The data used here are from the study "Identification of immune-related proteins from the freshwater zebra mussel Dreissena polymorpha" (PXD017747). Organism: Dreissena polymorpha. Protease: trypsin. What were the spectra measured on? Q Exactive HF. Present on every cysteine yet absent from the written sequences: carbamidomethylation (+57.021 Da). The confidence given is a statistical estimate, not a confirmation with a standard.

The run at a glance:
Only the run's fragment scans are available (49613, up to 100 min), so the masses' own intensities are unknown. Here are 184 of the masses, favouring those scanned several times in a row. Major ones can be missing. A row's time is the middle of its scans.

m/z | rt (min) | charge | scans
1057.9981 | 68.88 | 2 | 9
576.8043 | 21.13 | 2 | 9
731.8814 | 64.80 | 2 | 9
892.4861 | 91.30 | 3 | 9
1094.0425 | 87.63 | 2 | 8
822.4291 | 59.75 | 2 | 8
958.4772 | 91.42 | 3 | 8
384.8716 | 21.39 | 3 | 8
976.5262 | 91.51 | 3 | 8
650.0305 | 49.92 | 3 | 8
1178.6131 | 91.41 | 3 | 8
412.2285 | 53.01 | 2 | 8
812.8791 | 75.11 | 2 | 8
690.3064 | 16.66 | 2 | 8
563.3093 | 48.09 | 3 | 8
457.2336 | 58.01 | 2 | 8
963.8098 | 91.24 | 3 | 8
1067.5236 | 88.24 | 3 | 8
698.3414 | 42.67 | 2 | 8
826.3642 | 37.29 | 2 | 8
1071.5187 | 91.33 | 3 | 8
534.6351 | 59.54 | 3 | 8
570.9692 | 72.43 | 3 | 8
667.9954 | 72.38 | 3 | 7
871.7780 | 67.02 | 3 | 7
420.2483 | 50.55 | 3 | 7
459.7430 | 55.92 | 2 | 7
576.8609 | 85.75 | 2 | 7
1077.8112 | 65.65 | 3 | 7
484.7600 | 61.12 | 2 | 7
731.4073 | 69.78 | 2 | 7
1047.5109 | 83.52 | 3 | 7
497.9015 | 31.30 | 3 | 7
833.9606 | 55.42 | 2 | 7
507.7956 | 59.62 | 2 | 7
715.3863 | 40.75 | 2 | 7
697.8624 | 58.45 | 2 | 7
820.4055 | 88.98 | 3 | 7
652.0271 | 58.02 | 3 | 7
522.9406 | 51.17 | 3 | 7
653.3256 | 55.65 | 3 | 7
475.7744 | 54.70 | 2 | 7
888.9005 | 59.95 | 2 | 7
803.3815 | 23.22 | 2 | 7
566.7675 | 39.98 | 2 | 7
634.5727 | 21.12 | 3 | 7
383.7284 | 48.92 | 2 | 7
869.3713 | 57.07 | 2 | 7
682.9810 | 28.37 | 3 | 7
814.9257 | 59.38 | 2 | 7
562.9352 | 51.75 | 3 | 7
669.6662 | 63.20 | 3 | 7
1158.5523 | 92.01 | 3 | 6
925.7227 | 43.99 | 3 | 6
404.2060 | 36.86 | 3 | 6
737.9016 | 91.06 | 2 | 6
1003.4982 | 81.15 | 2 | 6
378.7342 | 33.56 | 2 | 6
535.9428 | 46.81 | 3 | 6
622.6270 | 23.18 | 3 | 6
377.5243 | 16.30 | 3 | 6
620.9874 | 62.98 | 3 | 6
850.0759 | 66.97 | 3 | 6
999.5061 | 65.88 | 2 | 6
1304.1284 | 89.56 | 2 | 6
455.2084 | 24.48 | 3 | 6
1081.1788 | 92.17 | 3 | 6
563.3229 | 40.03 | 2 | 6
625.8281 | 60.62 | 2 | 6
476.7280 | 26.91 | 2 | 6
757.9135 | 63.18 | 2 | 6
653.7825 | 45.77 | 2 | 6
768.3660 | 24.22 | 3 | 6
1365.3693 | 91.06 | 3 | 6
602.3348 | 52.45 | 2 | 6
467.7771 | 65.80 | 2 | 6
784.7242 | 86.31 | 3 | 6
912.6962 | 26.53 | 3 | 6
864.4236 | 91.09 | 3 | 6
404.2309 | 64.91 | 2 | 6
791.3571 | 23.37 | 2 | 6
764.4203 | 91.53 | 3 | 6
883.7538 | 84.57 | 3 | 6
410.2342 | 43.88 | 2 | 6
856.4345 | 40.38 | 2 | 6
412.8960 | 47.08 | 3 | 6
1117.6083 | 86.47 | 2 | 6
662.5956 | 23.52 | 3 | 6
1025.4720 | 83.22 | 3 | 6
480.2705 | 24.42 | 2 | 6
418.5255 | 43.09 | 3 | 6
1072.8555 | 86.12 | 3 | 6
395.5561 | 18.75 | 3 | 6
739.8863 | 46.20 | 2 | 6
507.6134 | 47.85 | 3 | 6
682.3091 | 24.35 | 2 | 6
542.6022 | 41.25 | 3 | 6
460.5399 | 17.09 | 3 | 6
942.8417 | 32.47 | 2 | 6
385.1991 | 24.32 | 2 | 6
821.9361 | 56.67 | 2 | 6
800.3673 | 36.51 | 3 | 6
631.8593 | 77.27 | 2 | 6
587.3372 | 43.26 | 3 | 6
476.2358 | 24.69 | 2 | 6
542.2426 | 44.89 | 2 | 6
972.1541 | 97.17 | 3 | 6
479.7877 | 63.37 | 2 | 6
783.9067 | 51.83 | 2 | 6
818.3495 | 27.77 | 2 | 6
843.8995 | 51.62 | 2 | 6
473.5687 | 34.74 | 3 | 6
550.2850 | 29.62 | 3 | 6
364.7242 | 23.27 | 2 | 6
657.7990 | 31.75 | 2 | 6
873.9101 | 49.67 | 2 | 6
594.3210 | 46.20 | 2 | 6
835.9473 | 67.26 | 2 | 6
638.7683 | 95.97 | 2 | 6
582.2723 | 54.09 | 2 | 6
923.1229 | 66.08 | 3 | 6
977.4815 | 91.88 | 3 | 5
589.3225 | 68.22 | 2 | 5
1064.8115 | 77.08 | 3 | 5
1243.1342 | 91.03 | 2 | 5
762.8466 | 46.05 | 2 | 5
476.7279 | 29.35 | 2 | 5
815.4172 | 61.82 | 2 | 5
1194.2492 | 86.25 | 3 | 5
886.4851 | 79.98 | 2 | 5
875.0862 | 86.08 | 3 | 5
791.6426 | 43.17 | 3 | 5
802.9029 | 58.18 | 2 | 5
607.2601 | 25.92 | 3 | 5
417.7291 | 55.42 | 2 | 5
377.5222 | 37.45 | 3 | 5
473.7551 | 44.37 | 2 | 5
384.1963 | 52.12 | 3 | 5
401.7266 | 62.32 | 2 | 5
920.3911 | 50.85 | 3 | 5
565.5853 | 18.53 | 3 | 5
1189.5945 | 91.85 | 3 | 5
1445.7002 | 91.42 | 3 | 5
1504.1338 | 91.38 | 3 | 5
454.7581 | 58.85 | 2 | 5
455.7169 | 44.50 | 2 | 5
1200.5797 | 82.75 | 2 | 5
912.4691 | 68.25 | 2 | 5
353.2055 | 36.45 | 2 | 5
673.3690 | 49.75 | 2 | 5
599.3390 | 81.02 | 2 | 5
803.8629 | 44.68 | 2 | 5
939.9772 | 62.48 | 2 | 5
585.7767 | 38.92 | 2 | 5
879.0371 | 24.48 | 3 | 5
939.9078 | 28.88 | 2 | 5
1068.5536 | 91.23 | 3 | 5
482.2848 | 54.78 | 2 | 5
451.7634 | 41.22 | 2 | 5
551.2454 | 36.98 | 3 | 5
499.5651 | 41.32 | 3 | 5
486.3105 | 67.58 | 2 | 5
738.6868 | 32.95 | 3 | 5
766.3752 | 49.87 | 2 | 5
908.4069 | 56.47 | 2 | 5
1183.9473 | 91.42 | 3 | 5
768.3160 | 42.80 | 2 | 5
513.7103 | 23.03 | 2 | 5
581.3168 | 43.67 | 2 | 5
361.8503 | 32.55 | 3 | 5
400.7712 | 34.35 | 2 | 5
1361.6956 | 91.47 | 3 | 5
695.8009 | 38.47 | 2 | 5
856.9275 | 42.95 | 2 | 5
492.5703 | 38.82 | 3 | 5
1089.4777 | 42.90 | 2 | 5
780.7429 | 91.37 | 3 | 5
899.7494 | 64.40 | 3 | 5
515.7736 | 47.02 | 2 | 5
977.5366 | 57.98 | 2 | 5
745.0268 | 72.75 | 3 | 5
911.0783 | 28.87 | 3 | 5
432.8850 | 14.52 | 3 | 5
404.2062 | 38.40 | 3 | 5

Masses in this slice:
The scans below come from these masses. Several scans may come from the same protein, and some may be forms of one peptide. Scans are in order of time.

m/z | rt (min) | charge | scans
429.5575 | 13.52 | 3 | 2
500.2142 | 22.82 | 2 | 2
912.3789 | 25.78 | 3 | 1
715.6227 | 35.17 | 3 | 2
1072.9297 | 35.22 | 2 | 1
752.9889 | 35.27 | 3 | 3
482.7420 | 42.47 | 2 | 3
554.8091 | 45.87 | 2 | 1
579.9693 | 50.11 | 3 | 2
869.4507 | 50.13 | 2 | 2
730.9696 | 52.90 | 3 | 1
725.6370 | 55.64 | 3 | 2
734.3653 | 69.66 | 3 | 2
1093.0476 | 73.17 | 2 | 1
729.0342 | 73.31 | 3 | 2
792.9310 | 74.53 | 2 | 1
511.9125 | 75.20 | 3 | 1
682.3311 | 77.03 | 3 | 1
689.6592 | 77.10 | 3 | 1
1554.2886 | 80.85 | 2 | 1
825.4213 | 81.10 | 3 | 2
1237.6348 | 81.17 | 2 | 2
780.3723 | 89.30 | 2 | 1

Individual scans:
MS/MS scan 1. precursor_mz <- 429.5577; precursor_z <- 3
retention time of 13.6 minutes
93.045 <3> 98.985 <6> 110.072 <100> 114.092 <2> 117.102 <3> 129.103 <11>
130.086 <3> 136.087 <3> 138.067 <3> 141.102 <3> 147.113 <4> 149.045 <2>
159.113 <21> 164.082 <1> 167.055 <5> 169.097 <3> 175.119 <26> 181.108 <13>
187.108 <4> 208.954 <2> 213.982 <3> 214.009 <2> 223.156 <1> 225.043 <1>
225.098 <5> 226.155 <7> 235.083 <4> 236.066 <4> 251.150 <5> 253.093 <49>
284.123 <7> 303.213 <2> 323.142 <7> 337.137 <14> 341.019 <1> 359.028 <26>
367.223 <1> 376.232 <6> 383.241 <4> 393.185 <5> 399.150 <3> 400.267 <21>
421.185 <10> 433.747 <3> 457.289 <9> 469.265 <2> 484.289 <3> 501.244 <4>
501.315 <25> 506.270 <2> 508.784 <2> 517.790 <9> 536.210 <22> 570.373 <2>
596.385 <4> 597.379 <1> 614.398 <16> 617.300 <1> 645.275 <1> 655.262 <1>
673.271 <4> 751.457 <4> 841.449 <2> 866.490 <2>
Potential peptides: {"HDPADHLTPKR": "almost certain"}
Peak identities:
H immonium: 110.072
b2+: 253.093
y1+: 175.119
y4+: 501.315
b5+: 536.210
y3+: 400.267
y5+: 614.398
b6++: 337.137
b4+: 421.185
y9++: 517.790
internal PK: 226.155
internal DPA: 284.123
y6++: 376.232
a2+: 225.098
internal HL: 251.150
b6+: 673.271
y6+: 751.457
b2-H2O+: 235.083
y3-NH3+: 383.241
y5-H2O+: 596.385
internal PA-CO: 141.102
internal DPAD: 399.150
y7++: 433.747
y4-NH3+: 484.289
internal PA: 169.097
y9-H2O++: 508.784
y2+: 303.213
y7+: 866.490
y8++: 469.265
a6+: 645.275
internal HL-CO: 223.156
b6-H2O+: 655.262
y6-H2O++: 367.223

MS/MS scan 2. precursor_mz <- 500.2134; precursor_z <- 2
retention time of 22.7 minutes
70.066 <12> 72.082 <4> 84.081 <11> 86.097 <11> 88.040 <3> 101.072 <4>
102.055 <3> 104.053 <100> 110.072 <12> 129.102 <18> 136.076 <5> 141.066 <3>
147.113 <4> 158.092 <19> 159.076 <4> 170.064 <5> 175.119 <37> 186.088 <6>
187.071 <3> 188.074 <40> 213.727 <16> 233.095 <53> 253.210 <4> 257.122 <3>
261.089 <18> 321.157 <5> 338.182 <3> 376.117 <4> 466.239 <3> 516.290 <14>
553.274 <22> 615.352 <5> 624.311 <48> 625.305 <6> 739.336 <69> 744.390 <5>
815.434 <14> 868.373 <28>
Potential peptides: {"MEDASQYR": "almost certain"}
Peak identities:
M immonium: 104.053
y6+: 739.336
a2+: 233.095
y5+: 624.311
y1+: 175.119
y7+: 868.373
y4+: 553.274
y1-NH3+: 158.092
b2+: 261.089
y2-NH3+: 321.157
Y immonium: 136.076
internal AS: 159.076
Q immonium: 101.072
b3+: 376.117
y2+: 338.182
D immonium: 88.040
internal DA: 187.071
internal AS-H2O: 141.066
y3+: 466.239
E immonium: 102.055

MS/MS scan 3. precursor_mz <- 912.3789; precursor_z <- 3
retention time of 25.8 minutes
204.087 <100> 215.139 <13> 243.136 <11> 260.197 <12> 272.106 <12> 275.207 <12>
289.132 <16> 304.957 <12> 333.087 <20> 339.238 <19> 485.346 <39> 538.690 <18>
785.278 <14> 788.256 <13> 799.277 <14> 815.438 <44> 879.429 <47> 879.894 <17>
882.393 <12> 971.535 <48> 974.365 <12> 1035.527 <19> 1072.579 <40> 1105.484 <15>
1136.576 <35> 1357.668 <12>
Potential peptides: {"GDCKGGTCHCDEGYTGVSCM[Oxidation]PLKK via the M+2 peak": "highly likely"}
Peak identities:
y9-CH4SO+: 971.535
y7+: 879.429
y7-CH4SO+: 815.438
y10-CH4SO+: 1072.579
y4+: 485.346
y10+: 1136.576
b3+: 333.087
y9+: 1035.527
internal PLK: 339.238
b14++: 799.277
y2+: 275.207

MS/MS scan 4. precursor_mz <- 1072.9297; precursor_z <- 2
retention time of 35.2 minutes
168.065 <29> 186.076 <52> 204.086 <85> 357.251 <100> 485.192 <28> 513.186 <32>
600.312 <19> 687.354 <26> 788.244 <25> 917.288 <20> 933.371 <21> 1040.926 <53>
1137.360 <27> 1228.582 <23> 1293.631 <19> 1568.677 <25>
Potential peptides: {"GGTCHCDEGYTGVSCM[Oxidation]PLK": "highly likely"}
Peak identities:
y3+: 357.251
p-CH4SO++: 1040.926
b5+: 513.186
a5+: 485.192
b10+: 1137.360
y14-CH4SO+: 1568.677
b7+: 788.244
y11+: 1228.582
b8+: 917.288

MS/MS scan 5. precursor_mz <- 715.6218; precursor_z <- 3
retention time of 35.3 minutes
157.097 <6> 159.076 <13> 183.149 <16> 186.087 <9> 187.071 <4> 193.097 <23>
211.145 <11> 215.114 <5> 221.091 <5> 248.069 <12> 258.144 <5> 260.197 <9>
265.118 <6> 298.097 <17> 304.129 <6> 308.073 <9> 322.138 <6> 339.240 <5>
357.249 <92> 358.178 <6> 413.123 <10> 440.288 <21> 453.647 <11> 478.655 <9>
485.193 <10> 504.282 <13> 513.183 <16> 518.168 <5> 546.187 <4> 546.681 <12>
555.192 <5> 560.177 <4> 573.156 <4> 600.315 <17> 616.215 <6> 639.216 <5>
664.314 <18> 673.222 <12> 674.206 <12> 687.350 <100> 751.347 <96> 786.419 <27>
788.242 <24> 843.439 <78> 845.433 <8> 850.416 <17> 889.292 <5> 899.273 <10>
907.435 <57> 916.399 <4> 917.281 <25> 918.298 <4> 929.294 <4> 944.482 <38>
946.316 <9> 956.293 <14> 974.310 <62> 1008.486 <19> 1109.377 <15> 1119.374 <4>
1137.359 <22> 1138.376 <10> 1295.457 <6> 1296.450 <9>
The same neutral mass as scan 4, at another charge and at about the same time. The peaks in common include scan 4's b5+, b7+, b8+, b10+ and y3+.
Potential peptides: {"GGTCHCDEGYTGVSCM[Oxidation]PLK": "almost certain"}
Peak identities:
y6-CH4SO+: 687.350
y6+: 751.347
y3+: 357.249
y8-CH4SO+: 843.439
b9+: 974.310
y8+: 907.435
y9-CH4SO+: 944.482
y7-CH4SO+: 786.419
b8+: 917.281
b7+: 788.242
internal GY-CO: 193.097
b10+: 1137.359
y4-CH4SO+: 440.288
y9+: 1008.486
y5+: 664.314
y5-CH4SO+: 600.315
y7+: 850.416
internal CH: 298.097
b5+: 513.183
internal PL-CO: 183.149
a10+: 1109.377
b9-H2O+: 956.293
y4+: 504.282
internal GT: 159.076
internal SC: 248.069
b6+: 673.222
internal PL: 211.145
b8-H2O+: 899.273
internal HCD: 413.123
a5+: 485.193
y2+: 260.197
a9+: 946.316
internal CM[Oxidation]: 308.073
b9-H2O++: 478.655
internal GYT: 322.138
internal M[Oxidation]PL: 358.178
internal GV: 157.097
internal YT: 265.118
internal GYT-H2O: 304.129
b12-H2O++: 639.216
internal GY: 221.091
internal TGV: 258.144
y3-H2O+: 339.240
a8+: 889.292
internal CHCD: 573.156
b10-H2O++: 560.177
b10-H2O+: 1119.374
internal EG: 187.071

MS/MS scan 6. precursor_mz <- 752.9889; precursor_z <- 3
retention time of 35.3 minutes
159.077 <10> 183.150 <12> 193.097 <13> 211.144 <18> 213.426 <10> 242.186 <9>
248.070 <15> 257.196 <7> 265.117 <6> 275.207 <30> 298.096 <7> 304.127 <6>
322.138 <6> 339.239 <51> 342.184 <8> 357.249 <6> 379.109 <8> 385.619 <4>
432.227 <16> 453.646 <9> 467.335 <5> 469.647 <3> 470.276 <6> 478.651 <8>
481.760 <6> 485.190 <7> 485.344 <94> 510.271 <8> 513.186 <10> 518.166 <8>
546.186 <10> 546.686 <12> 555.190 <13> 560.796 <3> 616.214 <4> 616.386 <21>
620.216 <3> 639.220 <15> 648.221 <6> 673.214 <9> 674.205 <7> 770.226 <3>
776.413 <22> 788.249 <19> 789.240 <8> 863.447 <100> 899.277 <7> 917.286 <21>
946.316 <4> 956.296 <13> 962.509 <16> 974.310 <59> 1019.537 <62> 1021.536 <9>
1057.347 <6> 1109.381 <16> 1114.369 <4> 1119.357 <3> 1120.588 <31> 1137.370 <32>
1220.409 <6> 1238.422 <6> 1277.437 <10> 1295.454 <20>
Against scan 4, the neutral mass is about 112.10 Da heavier. Shared peaks include that scan's b5+, b7+, b8+ and b10+.
Potential peptides: {"GGTCHCDEGYTGVSCMPLKK": "almost certain"}
Peak identities:
y7+: 863.447
y4+: 485.344
y9+: 1019.537
b9+: 974.310
internal PLK: 339.239
b10+: 1137.370
y10+: 1120.588
y2+: 275.207
y6+: 776.413
y5+: 616.386
b8+: 917.286
b12+: 1295.454
b7+: 788.249
internal PL: 211.144
y7++: 432.227
y8+: 962.509
a10+: 1109.381
internal SC: 248.070
b12-H2O++: 639.220
b9-H2O+: 956.296
internal PL-CO: 183.150
b5+: 513.186
b12-H2O+: 1277.437
internal GT: 159.077
b6+: 673.214
internal LK: 242.186
b9-H2O++: 478.651
y9++: 510.271
internal MPL: 342.184
internal SCM: 379.109
a5+: 485.190
internal CH: 298.096
b8-H2O+: 899.277
y2-H2O+: 257.196
internal GYT-H2O: 304.127
internal MPLK: 470.276
internal GYT: 322.138
b11+: 1238.422
b11-H2O+: 1220.409
b12++: 648.221
y8++: 481.760
internal YT: 265.117
y4-H2O+: 467.335
b7-H2O++: 385.619
a9+: 946.316
b7-H2O+: 770.226
y10++: 560.796
b10-H2O+: 1119.357

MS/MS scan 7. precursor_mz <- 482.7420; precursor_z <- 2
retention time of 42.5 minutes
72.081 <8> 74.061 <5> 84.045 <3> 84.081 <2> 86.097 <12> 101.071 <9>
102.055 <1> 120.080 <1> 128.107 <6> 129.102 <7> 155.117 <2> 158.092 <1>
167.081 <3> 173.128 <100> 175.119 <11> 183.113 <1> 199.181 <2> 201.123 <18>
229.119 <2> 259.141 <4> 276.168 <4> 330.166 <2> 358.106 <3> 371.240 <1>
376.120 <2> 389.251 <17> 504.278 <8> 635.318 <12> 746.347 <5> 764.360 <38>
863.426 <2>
Potential peptides: {"TVEMDITR": "about even", "TVEMDLTR": "about even"}
Mass alone cannot separate the I and L versions.
Peak identities, taking the likeliest candidate:
a2+: 173.128
y6+: 764.360
b2+: 201.123
y3+: 389.251
y5+: 635.318
L/I immonium: 86.097
y1+: 175.119
V immonium: 72.081
y4+: 504.278
y6-H2O+: 746.347
a1+: 74.061
y2+: 276.168
y2-NH3+: 259.141
internal EMD-H2O: 358.106
E-H2O immonium: 84.045
y7+: 863.426
internal VE: 229.119
b3+: 330.166
internal EMD: 376.120
b2-H2O+: 183.113
E immonium: 102.055
y1-NH3+: 158.092
y3-H2O+: 371.240

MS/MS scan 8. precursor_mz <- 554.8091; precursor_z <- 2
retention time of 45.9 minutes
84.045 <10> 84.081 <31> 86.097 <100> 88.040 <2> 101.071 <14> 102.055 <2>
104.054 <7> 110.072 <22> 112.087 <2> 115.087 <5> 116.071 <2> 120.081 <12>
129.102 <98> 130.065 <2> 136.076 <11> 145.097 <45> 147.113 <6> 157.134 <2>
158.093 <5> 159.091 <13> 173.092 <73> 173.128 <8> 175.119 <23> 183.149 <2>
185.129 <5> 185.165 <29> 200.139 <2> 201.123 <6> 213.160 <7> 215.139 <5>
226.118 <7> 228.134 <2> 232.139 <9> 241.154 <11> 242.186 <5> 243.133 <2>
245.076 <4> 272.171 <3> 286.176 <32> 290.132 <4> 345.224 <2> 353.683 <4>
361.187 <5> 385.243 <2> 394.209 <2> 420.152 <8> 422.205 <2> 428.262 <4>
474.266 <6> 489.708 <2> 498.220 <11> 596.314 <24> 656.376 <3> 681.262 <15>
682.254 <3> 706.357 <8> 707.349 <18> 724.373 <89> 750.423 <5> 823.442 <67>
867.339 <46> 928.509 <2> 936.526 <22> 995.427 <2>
Potential peptides: {"TALVQN[Ammonia-loss]GPGLR": "more likely than not"}
Peak identities:
L/I immonium: 86.097
y7+: 724.373
b2+: 173.092
y8+: 823.442
a2+: 145.097
b3+: 286.176
internal LV-CO: 185.165
y6+: 596.314
y1+: 175.119
y9+: 936.526
y7-NH3+: 707.349
Q immonium: 101.071
Q-NH3 immonium: 84.045
internal LV: 213.160
y1-NH3+: 158.093
internal AL: 185.129
internal VQ: 228.134
internal VQ-CO: 200.139
b4+: 385.243
internal AL-CO: 157.134
R-NH3 immonium: 112.087
y3+: 345.224

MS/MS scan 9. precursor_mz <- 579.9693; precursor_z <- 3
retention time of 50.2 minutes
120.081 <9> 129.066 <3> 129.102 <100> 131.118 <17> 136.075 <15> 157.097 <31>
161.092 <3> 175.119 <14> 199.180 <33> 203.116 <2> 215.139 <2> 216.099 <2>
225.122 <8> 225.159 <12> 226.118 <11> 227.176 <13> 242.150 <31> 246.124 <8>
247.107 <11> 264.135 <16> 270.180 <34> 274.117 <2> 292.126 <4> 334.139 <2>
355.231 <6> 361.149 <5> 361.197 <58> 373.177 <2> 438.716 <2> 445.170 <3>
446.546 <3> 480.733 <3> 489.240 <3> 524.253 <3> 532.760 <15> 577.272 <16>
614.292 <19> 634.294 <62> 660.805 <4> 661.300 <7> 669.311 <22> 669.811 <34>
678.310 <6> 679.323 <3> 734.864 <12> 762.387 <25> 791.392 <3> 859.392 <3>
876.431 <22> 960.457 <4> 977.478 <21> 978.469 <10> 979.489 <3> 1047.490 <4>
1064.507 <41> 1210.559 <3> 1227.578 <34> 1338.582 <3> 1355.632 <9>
Potential peptides: {"GVLLQYSTNKGSEWR": "almost certain"}
Peak identities:
a2+: 129.102
y5+: 634.294
y2+: 361.197
y9+: 1064.507
b3+: 270.180
y11-NH3++: 669.811
y10+: 1227.578
internal LL-CO: 199.180
internal LQ: 242.150
b2+: 157.097
y6+: 762.387
y11-H2O++: 669.311
y7+: 876.431
y8+: 977.478
y10++: 614.292
internal QY-CO: 264.135
y4+: 577.272
Y immonium: 136.075
y9++: 532.760
y1+: 175.119
internal LL: 227.176
y12++: 734.864
y11+: 1355.632
internal LLQ: 355.231
y9-NH3+: 1047.490
internal QY: 292.126
y8-NH3+: 960.457
y8-NH3++: 480.733
y10-NH3+: 1210.559
y8++: 489.240
y7++: 438.716
internal TN: 216.099

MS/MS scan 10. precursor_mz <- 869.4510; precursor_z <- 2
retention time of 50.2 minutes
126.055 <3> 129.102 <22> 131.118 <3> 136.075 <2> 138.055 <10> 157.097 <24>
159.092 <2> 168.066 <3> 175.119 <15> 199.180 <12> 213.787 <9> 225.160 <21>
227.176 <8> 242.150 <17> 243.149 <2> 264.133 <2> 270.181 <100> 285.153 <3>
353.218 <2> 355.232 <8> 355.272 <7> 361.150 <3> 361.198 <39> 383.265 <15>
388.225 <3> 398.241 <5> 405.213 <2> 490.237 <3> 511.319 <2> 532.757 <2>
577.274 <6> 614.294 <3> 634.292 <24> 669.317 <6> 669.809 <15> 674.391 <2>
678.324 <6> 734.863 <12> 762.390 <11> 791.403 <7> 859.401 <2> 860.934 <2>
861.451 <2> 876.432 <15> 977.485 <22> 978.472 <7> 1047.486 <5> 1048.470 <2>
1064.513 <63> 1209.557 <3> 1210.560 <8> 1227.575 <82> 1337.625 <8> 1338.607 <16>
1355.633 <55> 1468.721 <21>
The same neutral mass as scan 9, in a different charge state and at about the same time. Recurring here: scan 9's y7+, y8+, y9+, y9++, y10+, y10++, y11+ and y12++.
Potential peptides: {"GVLLQYSTNKGSEWR": "almost certain"}
Peak identities:
b3+: 270.181
y10+: 1227.575
y9+: 1064.513
y11+: 1355.633
y2+: 361.198
y5+: 634.292
b2+: 157.097
y8+: 977.485
a2+: 129.102
y12+: 1468.721
internal LQ: 242.150
y11-NH3+: 1338.607
y7+: 876.432
y1+: 175.119
y11-NH3++: 669.809
b4+: 383.265
internal LL-CO: 199.180
y12++: 734.863
y6+: 762.390
y10-NH3+: 1210.560
y11-H2O+: 1337.625
internal LL: 227.176
internal LLQ: 355.232
y13++: 791.403
a4+: 355.272
y4+: 577.274
y11++: 678.324
y11-H2O++: 669.317
y9-NH3+: 1047.486
y10++: 614.294
y3+: 490.237
y10-H2O+: 1209.557
y9++: 532.757
Y immonium: 136.075
p-NH3++: 860.934
b5+: 511.319
internal LQY: 405.213
b6+: 674.391
y7-NH3+: 859.401
W immonium: 159.092

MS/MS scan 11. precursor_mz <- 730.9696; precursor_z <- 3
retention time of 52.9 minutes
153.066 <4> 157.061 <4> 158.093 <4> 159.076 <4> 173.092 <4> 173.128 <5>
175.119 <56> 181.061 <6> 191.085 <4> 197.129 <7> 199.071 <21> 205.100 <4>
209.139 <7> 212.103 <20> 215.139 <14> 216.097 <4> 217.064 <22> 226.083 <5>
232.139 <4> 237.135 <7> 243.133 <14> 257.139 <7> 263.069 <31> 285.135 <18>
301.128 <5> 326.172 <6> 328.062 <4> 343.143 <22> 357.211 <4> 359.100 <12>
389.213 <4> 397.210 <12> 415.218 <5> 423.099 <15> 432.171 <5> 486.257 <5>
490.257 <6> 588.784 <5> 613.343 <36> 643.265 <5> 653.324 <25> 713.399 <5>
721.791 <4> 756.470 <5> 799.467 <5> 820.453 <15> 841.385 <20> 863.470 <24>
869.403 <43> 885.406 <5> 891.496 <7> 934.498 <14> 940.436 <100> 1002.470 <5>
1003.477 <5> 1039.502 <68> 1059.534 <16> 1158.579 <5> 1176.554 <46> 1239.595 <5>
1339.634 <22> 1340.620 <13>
Potential peptides: {"M[Oxidation]DCSPNMYHVASEYTVDR": "almost certain"}
Peak identities:
y8+: 940.436
y9+: 1039.502
y1+: 175.119
y10+: 1176.554
y7+: 869.403
b2+: 263.069
y5+: 653.324
internal PNM: 343.143
y11+: 1339.634
b2-CH4SO+: 199.071
y14++: 841.385
internal PN: 212.103
b3+: 423.099
b3-CH4SO+: 359.100
internal HV-CO: 209.139
internal HV: 237.135
y4+: 490.257
internal YH: 301.128
internal MYH: 432.171
internal PNMYH: 643.265
y10++: 588.784
internal AS: 159.076
y3+: 389.213
y1-NH3+: 158.093

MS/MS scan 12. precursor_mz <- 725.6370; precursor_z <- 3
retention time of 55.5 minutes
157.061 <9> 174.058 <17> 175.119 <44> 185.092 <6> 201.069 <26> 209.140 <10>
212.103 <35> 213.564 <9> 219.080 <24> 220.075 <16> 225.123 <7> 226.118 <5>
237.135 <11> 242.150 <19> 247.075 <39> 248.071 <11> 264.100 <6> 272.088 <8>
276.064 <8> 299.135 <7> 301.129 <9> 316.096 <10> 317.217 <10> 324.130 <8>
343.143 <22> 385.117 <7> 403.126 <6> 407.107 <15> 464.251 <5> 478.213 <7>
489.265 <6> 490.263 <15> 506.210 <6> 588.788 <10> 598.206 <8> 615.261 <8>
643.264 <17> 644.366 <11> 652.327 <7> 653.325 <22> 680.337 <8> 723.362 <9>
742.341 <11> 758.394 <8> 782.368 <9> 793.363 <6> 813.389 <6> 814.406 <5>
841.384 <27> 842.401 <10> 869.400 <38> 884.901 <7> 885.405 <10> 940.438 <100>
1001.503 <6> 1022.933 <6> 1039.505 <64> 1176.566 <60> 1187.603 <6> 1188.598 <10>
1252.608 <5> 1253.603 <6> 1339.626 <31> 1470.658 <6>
Compared with scan 11, the neutral mass is about 16.00 Da lighter. The peaks in common include scan 11's y5+, y7+, y8+, y9+, y10+, y10++, y11+ and y14++. Moved by the same mass: that scan's b2+ to 247.075, b3+ to 407.107.
Potential peptides: {"MDCSPNMYHVASEYTVDR": "almost certain"}
Peak identities:
y8+: 940.438
y9+: 1039.505
y10+: 1176.566
y1+: 175.119
b2+: 247.075
y7+: 869.400
internal PN: 212.103
y11+: 1339.626
y14++: 841.384
a2+: 219.080
y5+: 653.325
internal PNM: 343.143
internal PNMYH: 643.264
internal CS-CO: 220.075
b3+: 407.107
y4+: 490.263
internal CS: 248.071
internal HV: 237.135
internal HV-CO: 209.140
y10++: 588.788
y15++ M+1: 885.405
y6+: 782.368
internal YH: 301.129
internal DC: 276.064
internal SPN: 299.135
y15++: 884.901
y12+: 1470.658
internal PNMY: 506.210
internal SP: 185.092

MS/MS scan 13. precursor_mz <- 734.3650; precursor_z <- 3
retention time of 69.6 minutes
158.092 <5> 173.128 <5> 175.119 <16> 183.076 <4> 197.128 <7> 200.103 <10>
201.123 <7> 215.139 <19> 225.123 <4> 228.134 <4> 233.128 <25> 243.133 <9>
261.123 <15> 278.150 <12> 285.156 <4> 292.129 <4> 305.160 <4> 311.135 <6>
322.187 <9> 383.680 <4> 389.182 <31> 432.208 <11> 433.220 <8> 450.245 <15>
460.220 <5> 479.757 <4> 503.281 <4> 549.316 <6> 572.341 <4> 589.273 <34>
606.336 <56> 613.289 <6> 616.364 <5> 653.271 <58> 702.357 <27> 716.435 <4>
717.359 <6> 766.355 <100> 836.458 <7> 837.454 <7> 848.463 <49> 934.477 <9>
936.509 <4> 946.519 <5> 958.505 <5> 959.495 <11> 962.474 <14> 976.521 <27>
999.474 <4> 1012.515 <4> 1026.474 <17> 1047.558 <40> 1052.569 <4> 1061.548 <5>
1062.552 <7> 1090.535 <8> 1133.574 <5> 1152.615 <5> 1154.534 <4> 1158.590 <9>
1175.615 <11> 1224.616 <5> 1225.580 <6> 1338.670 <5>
Potential peptides: {"RM[Oxidation]AYDLPYQAQLEGVQFR": "almost certain"}
Peak identities:
b6+: 766.355
b5+: 653.271
y5+: 606.336
y7+: 848.463
y9+: 1047.558
b5-CH4SO+: 589.273
internal PYQ: 389.182
y8+: 976.521
b6-CH4SO+: 702.357
internal PY-CO: 233.128
internal LE-CO: 215.139
b8+: 1026.474
y1+: 175.119
y3+: 450.245
internal PY: 261.123
b8-CH4SO+: 962.474
y8-NH3+: 959.495
b7++: 432.208
y10+: 1175.615
internal QA: 200.103
y2+: 322.187
y10-NH3+: 1158.590
internal LE: 243.133
y3-NH3+: 433.220
b9-CH4SO+: 1090.535
y4+: 549.316
b10++: 613.289
y6-H2O+: 717.359
b10+: 1225.580
y11+: 1338.670
y1-NH3+: 158.092
y8-H2O+: 958.505
internal PYQA: 460.220
b6++: 383.680
internal VQ: 228.134
b9+: 1154.534
internal LE-H2O: 225.123
internal YQ: 292.129
y2-NH3+: 305.160
internal GVQ: 285.156
y8-H2O++: 479.757

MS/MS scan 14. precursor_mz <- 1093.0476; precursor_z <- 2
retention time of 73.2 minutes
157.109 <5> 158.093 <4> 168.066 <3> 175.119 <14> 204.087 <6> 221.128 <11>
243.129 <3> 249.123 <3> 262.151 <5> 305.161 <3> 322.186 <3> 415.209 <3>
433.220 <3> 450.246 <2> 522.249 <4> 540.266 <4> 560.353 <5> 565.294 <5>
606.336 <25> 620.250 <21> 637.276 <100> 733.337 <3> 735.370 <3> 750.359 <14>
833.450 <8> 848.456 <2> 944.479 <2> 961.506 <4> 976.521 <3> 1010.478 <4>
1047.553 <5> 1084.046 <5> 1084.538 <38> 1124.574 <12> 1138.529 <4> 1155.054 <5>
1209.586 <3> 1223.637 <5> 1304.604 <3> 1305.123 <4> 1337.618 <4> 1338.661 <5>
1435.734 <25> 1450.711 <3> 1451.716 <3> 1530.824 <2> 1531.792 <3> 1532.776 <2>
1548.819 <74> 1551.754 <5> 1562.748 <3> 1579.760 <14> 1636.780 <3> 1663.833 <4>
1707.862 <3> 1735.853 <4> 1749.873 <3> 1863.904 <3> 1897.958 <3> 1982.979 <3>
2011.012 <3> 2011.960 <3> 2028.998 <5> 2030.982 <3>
Compared with scan 13, this peptide measures about 15.99 Da lighter. Recurring here: scan 13's y1+, y2+, y3+, y5+, y7+, y8+, y9+ and y11+. Shifted by that mass: scan 13's b5+ to 637.276, b6+ to 750.359, b8+ to 1010.478, b9+ to 1138.529, b10+ to 1209.586.
Potential peptides: {"RMAYDLPYQAQLEGVQFR": "almost certain"}
Peak identities:
b5+: 637.276
y13+: 1548.819
p-NH3++: 1084.538
y12+: 1435.734
y5+: 606.336
b5-NH3+: 620.250
b6+: 750.359
y1+: 175.119
b13+: 1579.760
p-H2O++: 1084.046
y11+: 1338.661
y9+: 1047.553
y17+: 2028.998
y1-H2O+: 157.109
a13+: 1551.754
b4+: 522.249
y14+: 1663.833
b9+: 1138.529
b11+: 1337.618
b15+: 1735.853
y1-NH3+: 158.093
b8+: 1010.478
y13-NH3+: 1531.792
b10+: 1209.586
y17-NH3+: 2011.960
b13-NH3+: 1562.748
y6+: 735.370
b14+: 1636.780
y3-NH3+: 433.220
b12+ M+1: 1451.716
a15+: 1707.862
b6-NH3+: 733.337
b12+: 1450.711
y8+: 976.521
y2-NH3+: 305.161
y2+: 322.186
y16+: 1897.958
b16+: 1863.904
y7+: 848.456
y13-H2O+: 1530.824
y3+: 450.246

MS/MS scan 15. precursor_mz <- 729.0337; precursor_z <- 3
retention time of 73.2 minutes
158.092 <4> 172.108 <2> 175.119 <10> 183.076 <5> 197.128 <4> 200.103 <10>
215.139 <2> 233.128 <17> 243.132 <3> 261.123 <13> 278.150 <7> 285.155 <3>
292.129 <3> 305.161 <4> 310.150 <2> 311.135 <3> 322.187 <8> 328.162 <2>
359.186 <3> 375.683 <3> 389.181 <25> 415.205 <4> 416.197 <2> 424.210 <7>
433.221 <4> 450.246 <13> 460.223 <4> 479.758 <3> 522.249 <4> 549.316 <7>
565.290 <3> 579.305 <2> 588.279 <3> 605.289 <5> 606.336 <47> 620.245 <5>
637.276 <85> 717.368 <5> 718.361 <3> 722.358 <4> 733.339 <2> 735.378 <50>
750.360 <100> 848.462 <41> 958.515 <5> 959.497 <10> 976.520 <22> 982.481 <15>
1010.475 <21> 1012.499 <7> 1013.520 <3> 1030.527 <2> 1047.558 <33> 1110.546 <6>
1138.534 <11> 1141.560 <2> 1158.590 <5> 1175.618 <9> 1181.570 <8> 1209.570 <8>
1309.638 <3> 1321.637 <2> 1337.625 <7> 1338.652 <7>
Same neutral mass as scan 14, at another charge and at about the same time. Recurring here: scan 14's y1+, y2+, y3+, y5+, y6+, y7+, y8+ and y9+.
Potential peptides: {"RMAYDLPYQAQLEGVQFR": "almost certain"}
Peak identities:
b6+: 750.360
b5+: 637.276
y6+: 735.378
y5+: 606.336
y7+: 848.462
y9+: 1047.558
internal PYQ: 389.181
y8+: 976.520
b8+: 1010.475
internal PY-CO: 233.128
a8+: 982.481
internal PY: 261.123
y3+: 450.246
b9+: 1138.534
y8-NH3+: 959.497
internal QA: 200.103
y1+: 175.119
y10+: 1175.618
a10+: 1181.570
b10+: 1209.570
y2+: 322.187
b7++: 424.210
b11+: 1337.625
y4+: 549.316
a9+: 1110.546
y6-H2O+: 717.368
y8-H2O+: 958.515
y10-NH3+: 1158.590
b10++: 605.289
b5-NH3+: 620.245
y1-NH3+: 158.092
b7-H2O++: 415.205
y3-NH3+: 433.221
y2-NH3+: 305.161
b4+: 522.249
y8-H2O++: 479.758
internal GVQ: 285.155
internal LE: 243.132
b6++: 375.683
internal PYQAQ: 588.279
internal YQ: 292.129
b3+: 359.186
a11+: 1309.638
y9-NH3+: 1030.527
internal QAQ: 328.162
y10-H2O++: 579.305
internal QA-CO: 172.108
b6-NH3+: 733.339
internal LE-CO: 215.139

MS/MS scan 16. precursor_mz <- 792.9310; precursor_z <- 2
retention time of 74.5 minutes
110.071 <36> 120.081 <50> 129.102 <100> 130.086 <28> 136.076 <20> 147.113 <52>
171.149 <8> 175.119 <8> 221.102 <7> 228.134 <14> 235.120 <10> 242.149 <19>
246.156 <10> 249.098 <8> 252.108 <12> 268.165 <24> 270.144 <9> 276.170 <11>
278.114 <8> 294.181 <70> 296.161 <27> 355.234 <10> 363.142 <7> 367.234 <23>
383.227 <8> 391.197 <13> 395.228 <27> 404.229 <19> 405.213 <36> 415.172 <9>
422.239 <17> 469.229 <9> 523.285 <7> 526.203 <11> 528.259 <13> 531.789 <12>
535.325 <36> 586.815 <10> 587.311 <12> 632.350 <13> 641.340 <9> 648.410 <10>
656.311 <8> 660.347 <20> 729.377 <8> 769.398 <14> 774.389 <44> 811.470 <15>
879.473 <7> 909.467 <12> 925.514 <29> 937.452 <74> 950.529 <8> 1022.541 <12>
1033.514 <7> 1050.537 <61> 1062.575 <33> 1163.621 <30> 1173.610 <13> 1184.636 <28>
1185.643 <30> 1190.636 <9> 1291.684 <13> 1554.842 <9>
Potential peptides: {"[Gln->pyro-Glu]-QAIVQHNYILQFK": "almost certain"}
Peak identities:
y1-H2O+: 129.102
b8+: 937.452
y2+: 294.181
b9+: 1050.537
y1+: 147.113
F immonium: 120.081
b7+: 774.389
y4+: 535.325
H immonium: 110.071
y3-NH3+: 405.213
y8+: 1062.575
b10+: 1163.621
y7+: 925.514
y1-NH3+: 130.086
b4+: 395.228
b3+: 296.161
a3+: 268.165
a4+: 367.234
Y immonium: 136.076
b6+: 660.347
internal LQ: 242.149
y3-H2O+: 404.229
y3+: 422.239
y6+: 811.470
internal VQ: 228.134
internal HNYI: 528.259
b11+: 1291.684
a6+: 632.350
internal NYI: 391.197
y9-NH3+: 1173.610
y8++: 531.789
y9-NH3++: 587.311
a9+: 1022.541
internal HN: 252.108
y2-H2O+: 276.170
y5+: 648.410
internal ILQ: 355.234
internal HNY: 415.172
y9+: 1190.636
b8++: 469.229
internal NY: 278.114
b9-NH3+: 1033.514
b5+: 523.285

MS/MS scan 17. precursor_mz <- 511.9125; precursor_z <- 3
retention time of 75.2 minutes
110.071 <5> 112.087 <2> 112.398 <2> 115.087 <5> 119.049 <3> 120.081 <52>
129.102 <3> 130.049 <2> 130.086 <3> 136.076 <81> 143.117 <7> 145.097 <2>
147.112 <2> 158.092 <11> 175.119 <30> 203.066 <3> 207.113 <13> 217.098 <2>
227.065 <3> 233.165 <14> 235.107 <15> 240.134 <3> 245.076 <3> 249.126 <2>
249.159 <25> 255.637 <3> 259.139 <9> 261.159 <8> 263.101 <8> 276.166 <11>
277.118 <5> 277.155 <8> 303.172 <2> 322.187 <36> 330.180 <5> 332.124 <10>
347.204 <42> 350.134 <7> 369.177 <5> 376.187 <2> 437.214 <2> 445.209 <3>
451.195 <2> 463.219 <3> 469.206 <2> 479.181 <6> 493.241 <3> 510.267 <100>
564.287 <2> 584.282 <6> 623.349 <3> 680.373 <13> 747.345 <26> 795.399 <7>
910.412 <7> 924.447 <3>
Potential peptides: {"IFDSFEDGIYATR": "almost certain"}
Peak identities:
y4+: 510.267
Y immonium: 136.076
F immonium: 120.081
y3+: 347.204
y1+: 175.119
internal IY-CO: 249.159
internal SF: 235.107
a2+: 233.165
internal SF-CO: 207.113
y6+: 680.373
y2+: 276.166
y1-NH3+: 158.092
internal FDS-H2O: 332.124
y2-NH3+: 259.139
internal IY: 277.155
b2+: 261.159
internal FD: 263.101
internal FDS: 350.134
y7+: 795.399
internal FE: 277.118
y3-NH3+: 330.180
y4-NH3+: 493.241
y8+: 924.447
internal ED-H2O: 227.065
internal DS: 203.066
b4-H2O+: 445.209
y5+: 623.349
internal ED: 245.076
b4+: 463.219
y4++: 255.637
b3+: 376.187
internal SF-H2O: 217.098
R-NH3 immonium: 112.087
y5-H2O++: 303.172

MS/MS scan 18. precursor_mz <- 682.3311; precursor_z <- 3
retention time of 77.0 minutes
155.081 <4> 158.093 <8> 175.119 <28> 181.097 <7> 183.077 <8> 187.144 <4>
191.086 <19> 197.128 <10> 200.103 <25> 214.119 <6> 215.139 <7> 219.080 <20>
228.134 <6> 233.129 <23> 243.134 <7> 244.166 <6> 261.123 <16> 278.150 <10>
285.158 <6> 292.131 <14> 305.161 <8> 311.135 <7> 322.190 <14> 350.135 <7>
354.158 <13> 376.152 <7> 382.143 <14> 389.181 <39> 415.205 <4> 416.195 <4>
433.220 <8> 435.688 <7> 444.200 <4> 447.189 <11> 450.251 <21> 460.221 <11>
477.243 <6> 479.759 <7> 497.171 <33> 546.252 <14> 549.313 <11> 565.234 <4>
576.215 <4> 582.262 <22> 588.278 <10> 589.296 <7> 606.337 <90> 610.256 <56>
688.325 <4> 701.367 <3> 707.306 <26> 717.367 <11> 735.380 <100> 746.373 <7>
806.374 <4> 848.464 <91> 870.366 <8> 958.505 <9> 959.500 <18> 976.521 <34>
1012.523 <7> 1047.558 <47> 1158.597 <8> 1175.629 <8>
Compared with scan 13, the neutral mass is about 156.10 Da lighter. Recurring here: scan 13's y2+, y3+, y4+, y5+, y7+, y8+, y9+ and y10+. Moved by the same mass: that scan's b5+ to 497.171 (b4+ here), b6+ to 610.256 (b5+ here), b8+ to 870.366 (b7+ here).
Potential peptides: {"M[Oxidation]AYDLPYQAQLEGVQFR": "almost certain"}
Peak identities:
y6+: 735.380
y7+: 848.464
y5+: 606.337
b5+: 610.256
y9+: 1047.558
internal PYQ: 389.181
y8+: 976.521
b4+: 497.171
y1+: 175.119
b6+: 707.306
internal QA: 200.103
internal PY-CO: 233.129
a5+: 582.262
y3+: 450.251
b2+: 219.080
a2+: 191.086
y8-NH3+: 959.500
internal PY: 261.123
internal YQ: 292.131
y2+: 322.190
b3+: 382.143
internal PYQA: 460.221
y4+: 549.313
y6-H2O+: 717.367
internal PYQAQ: 588.278
y8-H2O+: 958.505
b7+: 870.366
y3-NH3+: 433.220
y10-NH3+: 1158.597
y1-NH3+: 158.093
y10+: 1175.629
y2-NH3+: 305.161
y8-H2O++: 479.759
internal LE-CO: 215.139
internal AYD: 350.135
internal LE: 243.134
internal VQ: 228.134
internal GVQ: 285.158
b2-CH4SO+: 155.081
b7-CH4SO+: 806.374
internal PYQAQL: 701.367

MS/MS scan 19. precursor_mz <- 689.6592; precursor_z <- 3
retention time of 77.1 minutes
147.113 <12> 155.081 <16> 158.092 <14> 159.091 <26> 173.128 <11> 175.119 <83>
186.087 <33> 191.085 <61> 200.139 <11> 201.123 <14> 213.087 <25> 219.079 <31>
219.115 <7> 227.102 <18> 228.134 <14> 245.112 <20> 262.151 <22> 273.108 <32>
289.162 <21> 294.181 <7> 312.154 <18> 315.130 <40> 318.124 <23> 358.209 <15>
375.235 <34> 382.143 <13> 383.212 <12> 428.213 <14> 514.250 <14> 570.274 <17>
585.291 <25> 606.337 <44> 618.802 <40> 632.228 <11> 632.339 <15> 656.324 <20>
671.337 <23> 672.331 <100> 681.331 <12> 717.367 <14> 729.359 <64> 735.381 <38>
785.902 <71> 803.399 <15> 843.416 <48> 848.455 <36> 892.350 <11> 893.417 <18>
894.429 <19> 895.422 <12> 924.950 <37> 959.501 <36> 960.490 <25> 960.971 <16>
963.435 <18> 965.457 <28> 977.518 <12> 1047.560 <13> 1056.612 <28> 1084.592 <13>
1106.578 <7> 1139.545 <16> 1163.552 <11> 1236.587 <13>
Compared with scan 18, this peptide measures about 21.98 Da heavier. Shared peaks include that scan's b2+, b3+, y1+, y5+, y6+, y7+ and y9+. Moved by the same mass: scan 18's b5+ to 632.228, b7+ to 892.350.
Potential peptides: {"M[Oxidation]AYDLPYQAQLEGVQFR plus a sodium ion in place of a proton (+21.982 Da), site not determined": "highly likely"}
Peak identities:
y1+: 175.119
a2+: 191.085
y14++: 843.416
y5+: 606.337
y6+: 735.381
y15++: 924.950
y8-NH3+: 959.501
y7+: 848.455
b2+: 219.079
b2-CH4SO+: 155.081
y6-H2O+: 717.367
internal QLEG: 428.213
y1-NH3+: 158.092
y9+: 1047.560
b3+: 382.143
b7+: 892.350
b5+: 632.228

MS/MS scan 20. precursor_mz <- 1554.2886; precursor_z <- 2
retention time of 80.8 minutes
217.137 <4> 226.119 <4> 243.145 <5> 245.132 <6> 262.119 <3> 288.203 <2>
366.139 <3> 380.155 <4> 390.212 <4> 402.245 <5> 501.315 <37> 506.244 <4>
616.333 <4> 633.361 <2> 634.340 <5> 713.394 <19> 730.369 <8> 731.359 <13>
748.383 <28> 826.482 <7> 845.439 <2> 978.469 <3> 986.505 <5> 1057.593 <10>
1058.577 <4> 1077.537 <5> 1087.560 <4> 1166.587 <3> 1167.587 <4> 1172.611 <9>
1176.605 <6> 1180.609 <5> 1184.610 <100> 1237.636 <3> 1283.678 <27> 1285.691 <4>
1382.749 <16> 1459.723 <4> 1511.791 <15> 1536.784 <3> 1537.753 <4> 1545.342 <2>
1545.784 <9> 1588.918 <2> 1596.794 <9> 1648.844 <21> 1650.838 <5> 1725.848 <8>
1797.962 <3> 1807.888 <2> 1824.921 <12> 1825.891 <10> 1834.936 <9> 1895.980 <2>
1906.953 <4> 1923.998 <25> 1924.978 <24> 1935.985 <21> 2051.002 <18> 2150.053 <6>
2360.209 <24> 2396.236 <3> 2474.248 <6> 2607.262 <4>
Potential peptides: {"LMFNKNPLVDTWHEVVPTCLPDVNLR": "almost certain"}
Peak identities:
y10+: 1184.610
y4+: 501.315
b6+: 748.383
y11+: 1283.678
b16+: 1923.998
y20+: 2360.209
y14+: 1648.844
y16+: 1935.985
y6+: 713.394
y17+: 2051.002
y12+: 1382.749
y13+: 1511.791
b6-NH3+: 731.359
b15+: 1824.921
b9+: 1057.593
y15+: 1834.936
b10+: 1172.611
b13+: 1596.794
p-NH3++: 1545.784
b14+: 1725.848
b6-H2O+: 730.369
y7+: 826.482
y18+: 2150.053
y21+: 2474.248
b2+: 245.132
y3+: 402.245
internal NK: 243.145
y20++: 1180.609
b5+: 634.340
y8+: 986.505
b16-NH3+: 1906.953
internal FNK: 390.212
y9+: 1087.560
a2+: 217.137
b22+: 2607.262
b12+: 1459.723
y5+: 616.333
b4+: 506.244
y10-NH3+: 1167.587
internal FN: 262.119
y21++: 1237.636
y10-H2O+: 1166.587
y2+: 288.203
b7+: 845.439
a16+: 1895.980
b15-NH3+: 1807.888

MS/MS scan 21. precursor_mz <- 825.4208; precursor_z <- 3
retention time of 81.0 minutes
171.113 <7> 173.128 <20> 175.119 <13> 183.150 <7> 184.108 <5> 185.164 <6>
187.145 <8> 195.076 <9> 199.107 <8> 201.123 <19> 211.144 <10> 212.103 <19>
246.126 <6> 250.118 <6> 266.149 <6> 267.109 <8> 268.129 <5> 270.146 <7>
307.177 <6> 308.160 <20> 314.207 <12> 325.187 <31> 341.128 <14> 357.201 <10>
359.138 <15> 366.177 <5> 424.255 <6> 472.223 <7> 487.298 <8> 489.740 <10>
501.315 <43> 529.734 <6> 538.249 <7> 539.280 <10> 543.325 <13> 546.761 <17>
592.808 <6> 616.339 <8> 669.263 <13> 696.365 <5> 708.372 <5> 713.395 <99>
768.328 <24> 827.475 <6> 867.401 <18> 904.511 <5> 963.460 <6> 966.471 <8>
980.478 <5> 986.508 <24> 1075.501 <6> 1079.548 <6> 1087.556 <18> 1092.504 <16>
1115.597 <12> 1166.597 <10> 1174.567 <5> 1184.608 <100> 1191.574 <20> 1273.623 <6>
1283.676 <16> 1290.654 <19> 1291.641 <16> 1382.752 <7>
Against scan 20, this peptide measures about 633.32 Da lighter. Shared peaks include that scan's y4+, y5+, y6+, y8+, y9+, y10+, y11+ and y12+. Shifted by that mass: scan 20's b10+ to 539.280 (b5+ here), b13+ to 963.460 (b8+ here), b14+ to 1092.504 (b9+ here), b15+ to 1191.574 (b10+ here), b16+ to 1290.654 (b11+ here).
Potential peptides: {"NPLVDTWHEVVPTCLPDVNLR": "almost certain"}
Peak identities:
y10+: 1184.608
y6+: 713.395
y4+: 501.315
b3+: 325.187
y8+: 986.508
b3-NH3+: 308.160
b10+: 1191.574
b11+: 1290.654
b2+: 212.103
y9+: 1087.556
b9++: 546.761
b9+: 1092.504
y11+: 1283.676
internal PTC: 359.138
internal PTC-H2O: 341.128
y1+: 175.119
y10-H2O+: 1166.597
b5+: 539.280
y6++: 357.201
internal PL: 211.144
b2-NH3+: 195.076
y5+: 616.339
internal PT: 199.107
internal HE: 267.109
internal PL-CO: 183.150
y12+: 1382.752
internal PT-CO: 171.113
b9-NH3++: 538.249
internal PTCL: 472.223
b3-H2O+: 307.177
y10++: 592.808
b4+: 424.255
b11-NH3+: 1273.623
b8+: 963.460
y6-NH3+: 696.365
internal HEV: 366.177
a2+: 184.108

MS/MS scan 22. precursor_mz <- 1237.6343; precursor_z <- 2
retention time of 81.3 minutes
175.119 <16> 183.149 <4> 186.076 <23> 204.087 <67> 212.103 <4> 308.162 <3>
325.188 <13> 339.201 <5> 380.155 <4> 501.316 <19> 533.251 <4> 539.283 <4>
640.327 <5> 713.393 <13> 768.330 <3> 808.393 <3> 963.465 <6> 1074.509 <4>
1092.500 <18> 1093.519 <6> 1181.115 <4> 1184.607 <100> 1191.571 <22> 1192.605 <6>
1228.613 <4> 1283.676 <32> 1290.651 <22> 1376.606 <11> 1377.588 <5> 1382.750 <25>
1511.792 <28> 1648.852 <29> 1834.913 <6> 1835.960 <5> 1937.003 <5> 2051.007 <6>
The same neutral mass as scan 21, in a different charge state and at about the same time. The peaks in common include scan 21's b10+, b11+, y1+, y4+, y6+, y10+, y11+ and y12+.
Potential peptides: {"NPLVDTWHEVVPTCLPDVNLR": "almost certain"}
Peak identities:
y10+: 1184.607
y11+: 1283.676
y14+: 1648.852
y13+: 1511.792
y12+: 1382.750
b10+: 1191.571
b11+: 1290.651
y4+: 501.316
b9+: 1092.500
y1+: 175.119
b3+: 325.188
y6+: 713.393
y15+: 1834.913
b8+: 963.465
y17+: 2051.007
b6+: 640.327
b5+: 539.283
b2+: 212.103
b9-H2O+: 1074.509
p-H2O++: 1228.613
b7-H2O+: 808.393
b3-NH3+: 308.162

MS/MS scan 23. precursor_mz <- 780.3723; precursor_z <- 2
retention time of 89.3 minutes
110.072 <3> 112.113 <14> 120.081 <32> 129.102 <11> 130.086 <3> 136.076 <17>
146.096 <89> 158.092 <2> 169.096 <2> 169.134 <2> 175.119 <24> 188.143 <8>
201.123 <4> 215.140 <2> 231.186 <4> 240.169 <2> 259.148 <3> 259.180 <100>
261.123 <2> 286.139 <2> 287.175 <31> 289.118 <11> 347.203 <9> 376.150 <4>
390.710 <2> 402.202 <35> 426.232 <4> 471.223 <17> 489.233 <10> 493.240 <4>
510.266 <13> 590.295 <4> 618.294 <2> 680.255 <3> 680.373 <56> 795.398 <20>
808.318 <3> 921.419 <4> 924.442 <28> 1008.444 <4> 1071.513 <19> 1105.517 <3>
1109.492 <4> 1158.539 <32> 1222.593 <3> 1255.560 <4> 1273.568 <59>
Compared with scan 17, this peptide measures about 26.01 Da heavier. Shared peaks include scan 17's y1+, y3+, y4+, y6+, y7+ and y8+. Shifted by that mass: that scan's b2+ to 287.175, b3+ to 402.202, b4+ to 489.233.
Potential peptides: {"[Delta:H(2)C(2)]-IFDSFEDGIYATR": "more likely than not"}
Peak identities:
a2+: 259.180
y11+: 1273.568
y6+: 680.373
b3+: 402.202
y10+: 1158.539
F immonium: 120.081
b2+: 287.175
y8+: 924.442
y1+: 175.119
y7+: 795.398
y9+: 1071.513
b4-H2O+: 471.223
Y immonium: 136.076
a1+: 112.113
y4+: 510.266
b4+: 489.233
y3+: 347.203
y4-NH3+: 493.240
y11-H2O+: 1255.560
internal DGI: 286.139
b5-H2O+: 618.294
y1-NH3+: 158.092

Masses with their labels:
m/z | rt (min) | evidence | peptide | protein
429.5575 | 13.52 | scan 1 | HDPADHLTPKR | Reelin (A0A9D4FR46)
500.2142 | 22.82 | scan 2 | MEDASQYR | Reelin (A0A9D4FR46)
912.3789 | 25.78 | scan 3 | GDCKGGTCHCDEGYTGVSCM[Oxidation]PLKK via the M+2 peak | Reelin (A0A9D4FR46)
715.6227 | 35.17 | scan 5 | GGTCHCDEGYTGVSCM[Oxidation]PLK | Reelin (A0A9D4FR46)
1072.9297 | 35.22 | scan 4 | GGTCHCDEGYTGVSCM[Oxidation]PLK | Reelin (A0A9D4FR46)
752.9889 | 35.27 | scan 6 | GGTCHCDEGYTGVSCMPLKK | Reelin (A0A9D4FR46)
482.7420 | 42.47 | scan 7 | TVEMDITR (I or L uncertain) | Reelin (A0A9D4FR46)
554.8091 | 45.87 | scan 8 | TALVQN[Ammonia-loss]GPGLR (uncertain) | Reelin (A0A9D4FR46), if the peptide is right
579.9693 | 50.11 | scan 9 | GVLLQYSTNKGSEWR | Reelin (A0A9D4FR46)
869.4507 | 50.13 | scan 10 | GVLLQYSTNKGSEWR | Reelin (A0A9D4FR46)
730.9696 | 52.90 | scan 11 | M[Oxidation]DCSPNMYHVASEYTVDR | Reelin (A0A9D4FR46)
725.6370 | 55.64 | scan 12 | MDCSPNMYHVASEYTVDR | Reelin (A0A9D4FR46)
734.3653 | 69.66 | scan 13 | RM[Oxidation]AYDLPYQAQLEGVQFR | Reelin (A0A9D4FR46)
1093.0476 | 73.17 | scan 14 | RMAYDLPYQAQLEGVQFR | Reelin (A0A9D4FR46)
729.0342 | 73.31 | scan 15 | RMAYDLPYQAQLEGVQFR | Reelin (A0A9D4FR46)
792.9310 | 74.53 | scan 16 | [Gln->pyro-Glu]-QAIVQHNYILQFK | Reelin (A0A9D4FR46)
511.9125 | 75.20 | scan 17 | IFDSFEDGIYATR | Reelin (A0A9D4FR46)
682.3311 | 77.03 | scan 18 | M[Oxidation]AYDLPYQAQLEGVQFR | Reelin (A0A9D4FR46)
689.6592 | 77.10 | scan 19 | M[Oxidation]AYDLPYQAQLEGVQFR plus a sodium ion in place of a proton (+21.982 Da), site not determined | Reelin (A0A9D4FR46)
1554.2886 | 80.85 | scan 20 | LMFNKNPLVDTWHEVVPTCLPDVNLR | Reelin (A0A9D4FR46)
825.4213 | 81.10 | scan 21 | NPLVDTWHEVVPTCLPDVNLR | Reelin (A0A9D4FR46)
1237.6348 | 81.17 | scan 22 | NPLVDTWHEVVPTCLPDVNLR | Reelin (A0A9D4FR46)
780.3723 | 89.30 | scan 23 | [Delta:H(2)C(2)]-IFDSFEDGIYATR (uncertain) | Reelin (A0A9D4FR46), if the peptide is right

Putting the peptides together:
- Scans 1, 2, 3, 4, 5, 6, 7, 9, 10, 11, 12, 13, 14, 15, 16, 17, 18, 19, 20, 21 and 22: 14 peptides of Reelin (DPMN_131701, A0A9D4FR46). These scans cover residues 1940-1952, 1972-2015, 2070-2093, 2098-2110, 2147-2154, 2177-2199 and 2204-2231 of its 2271 residues. Scans 8 and 23 may belong here too.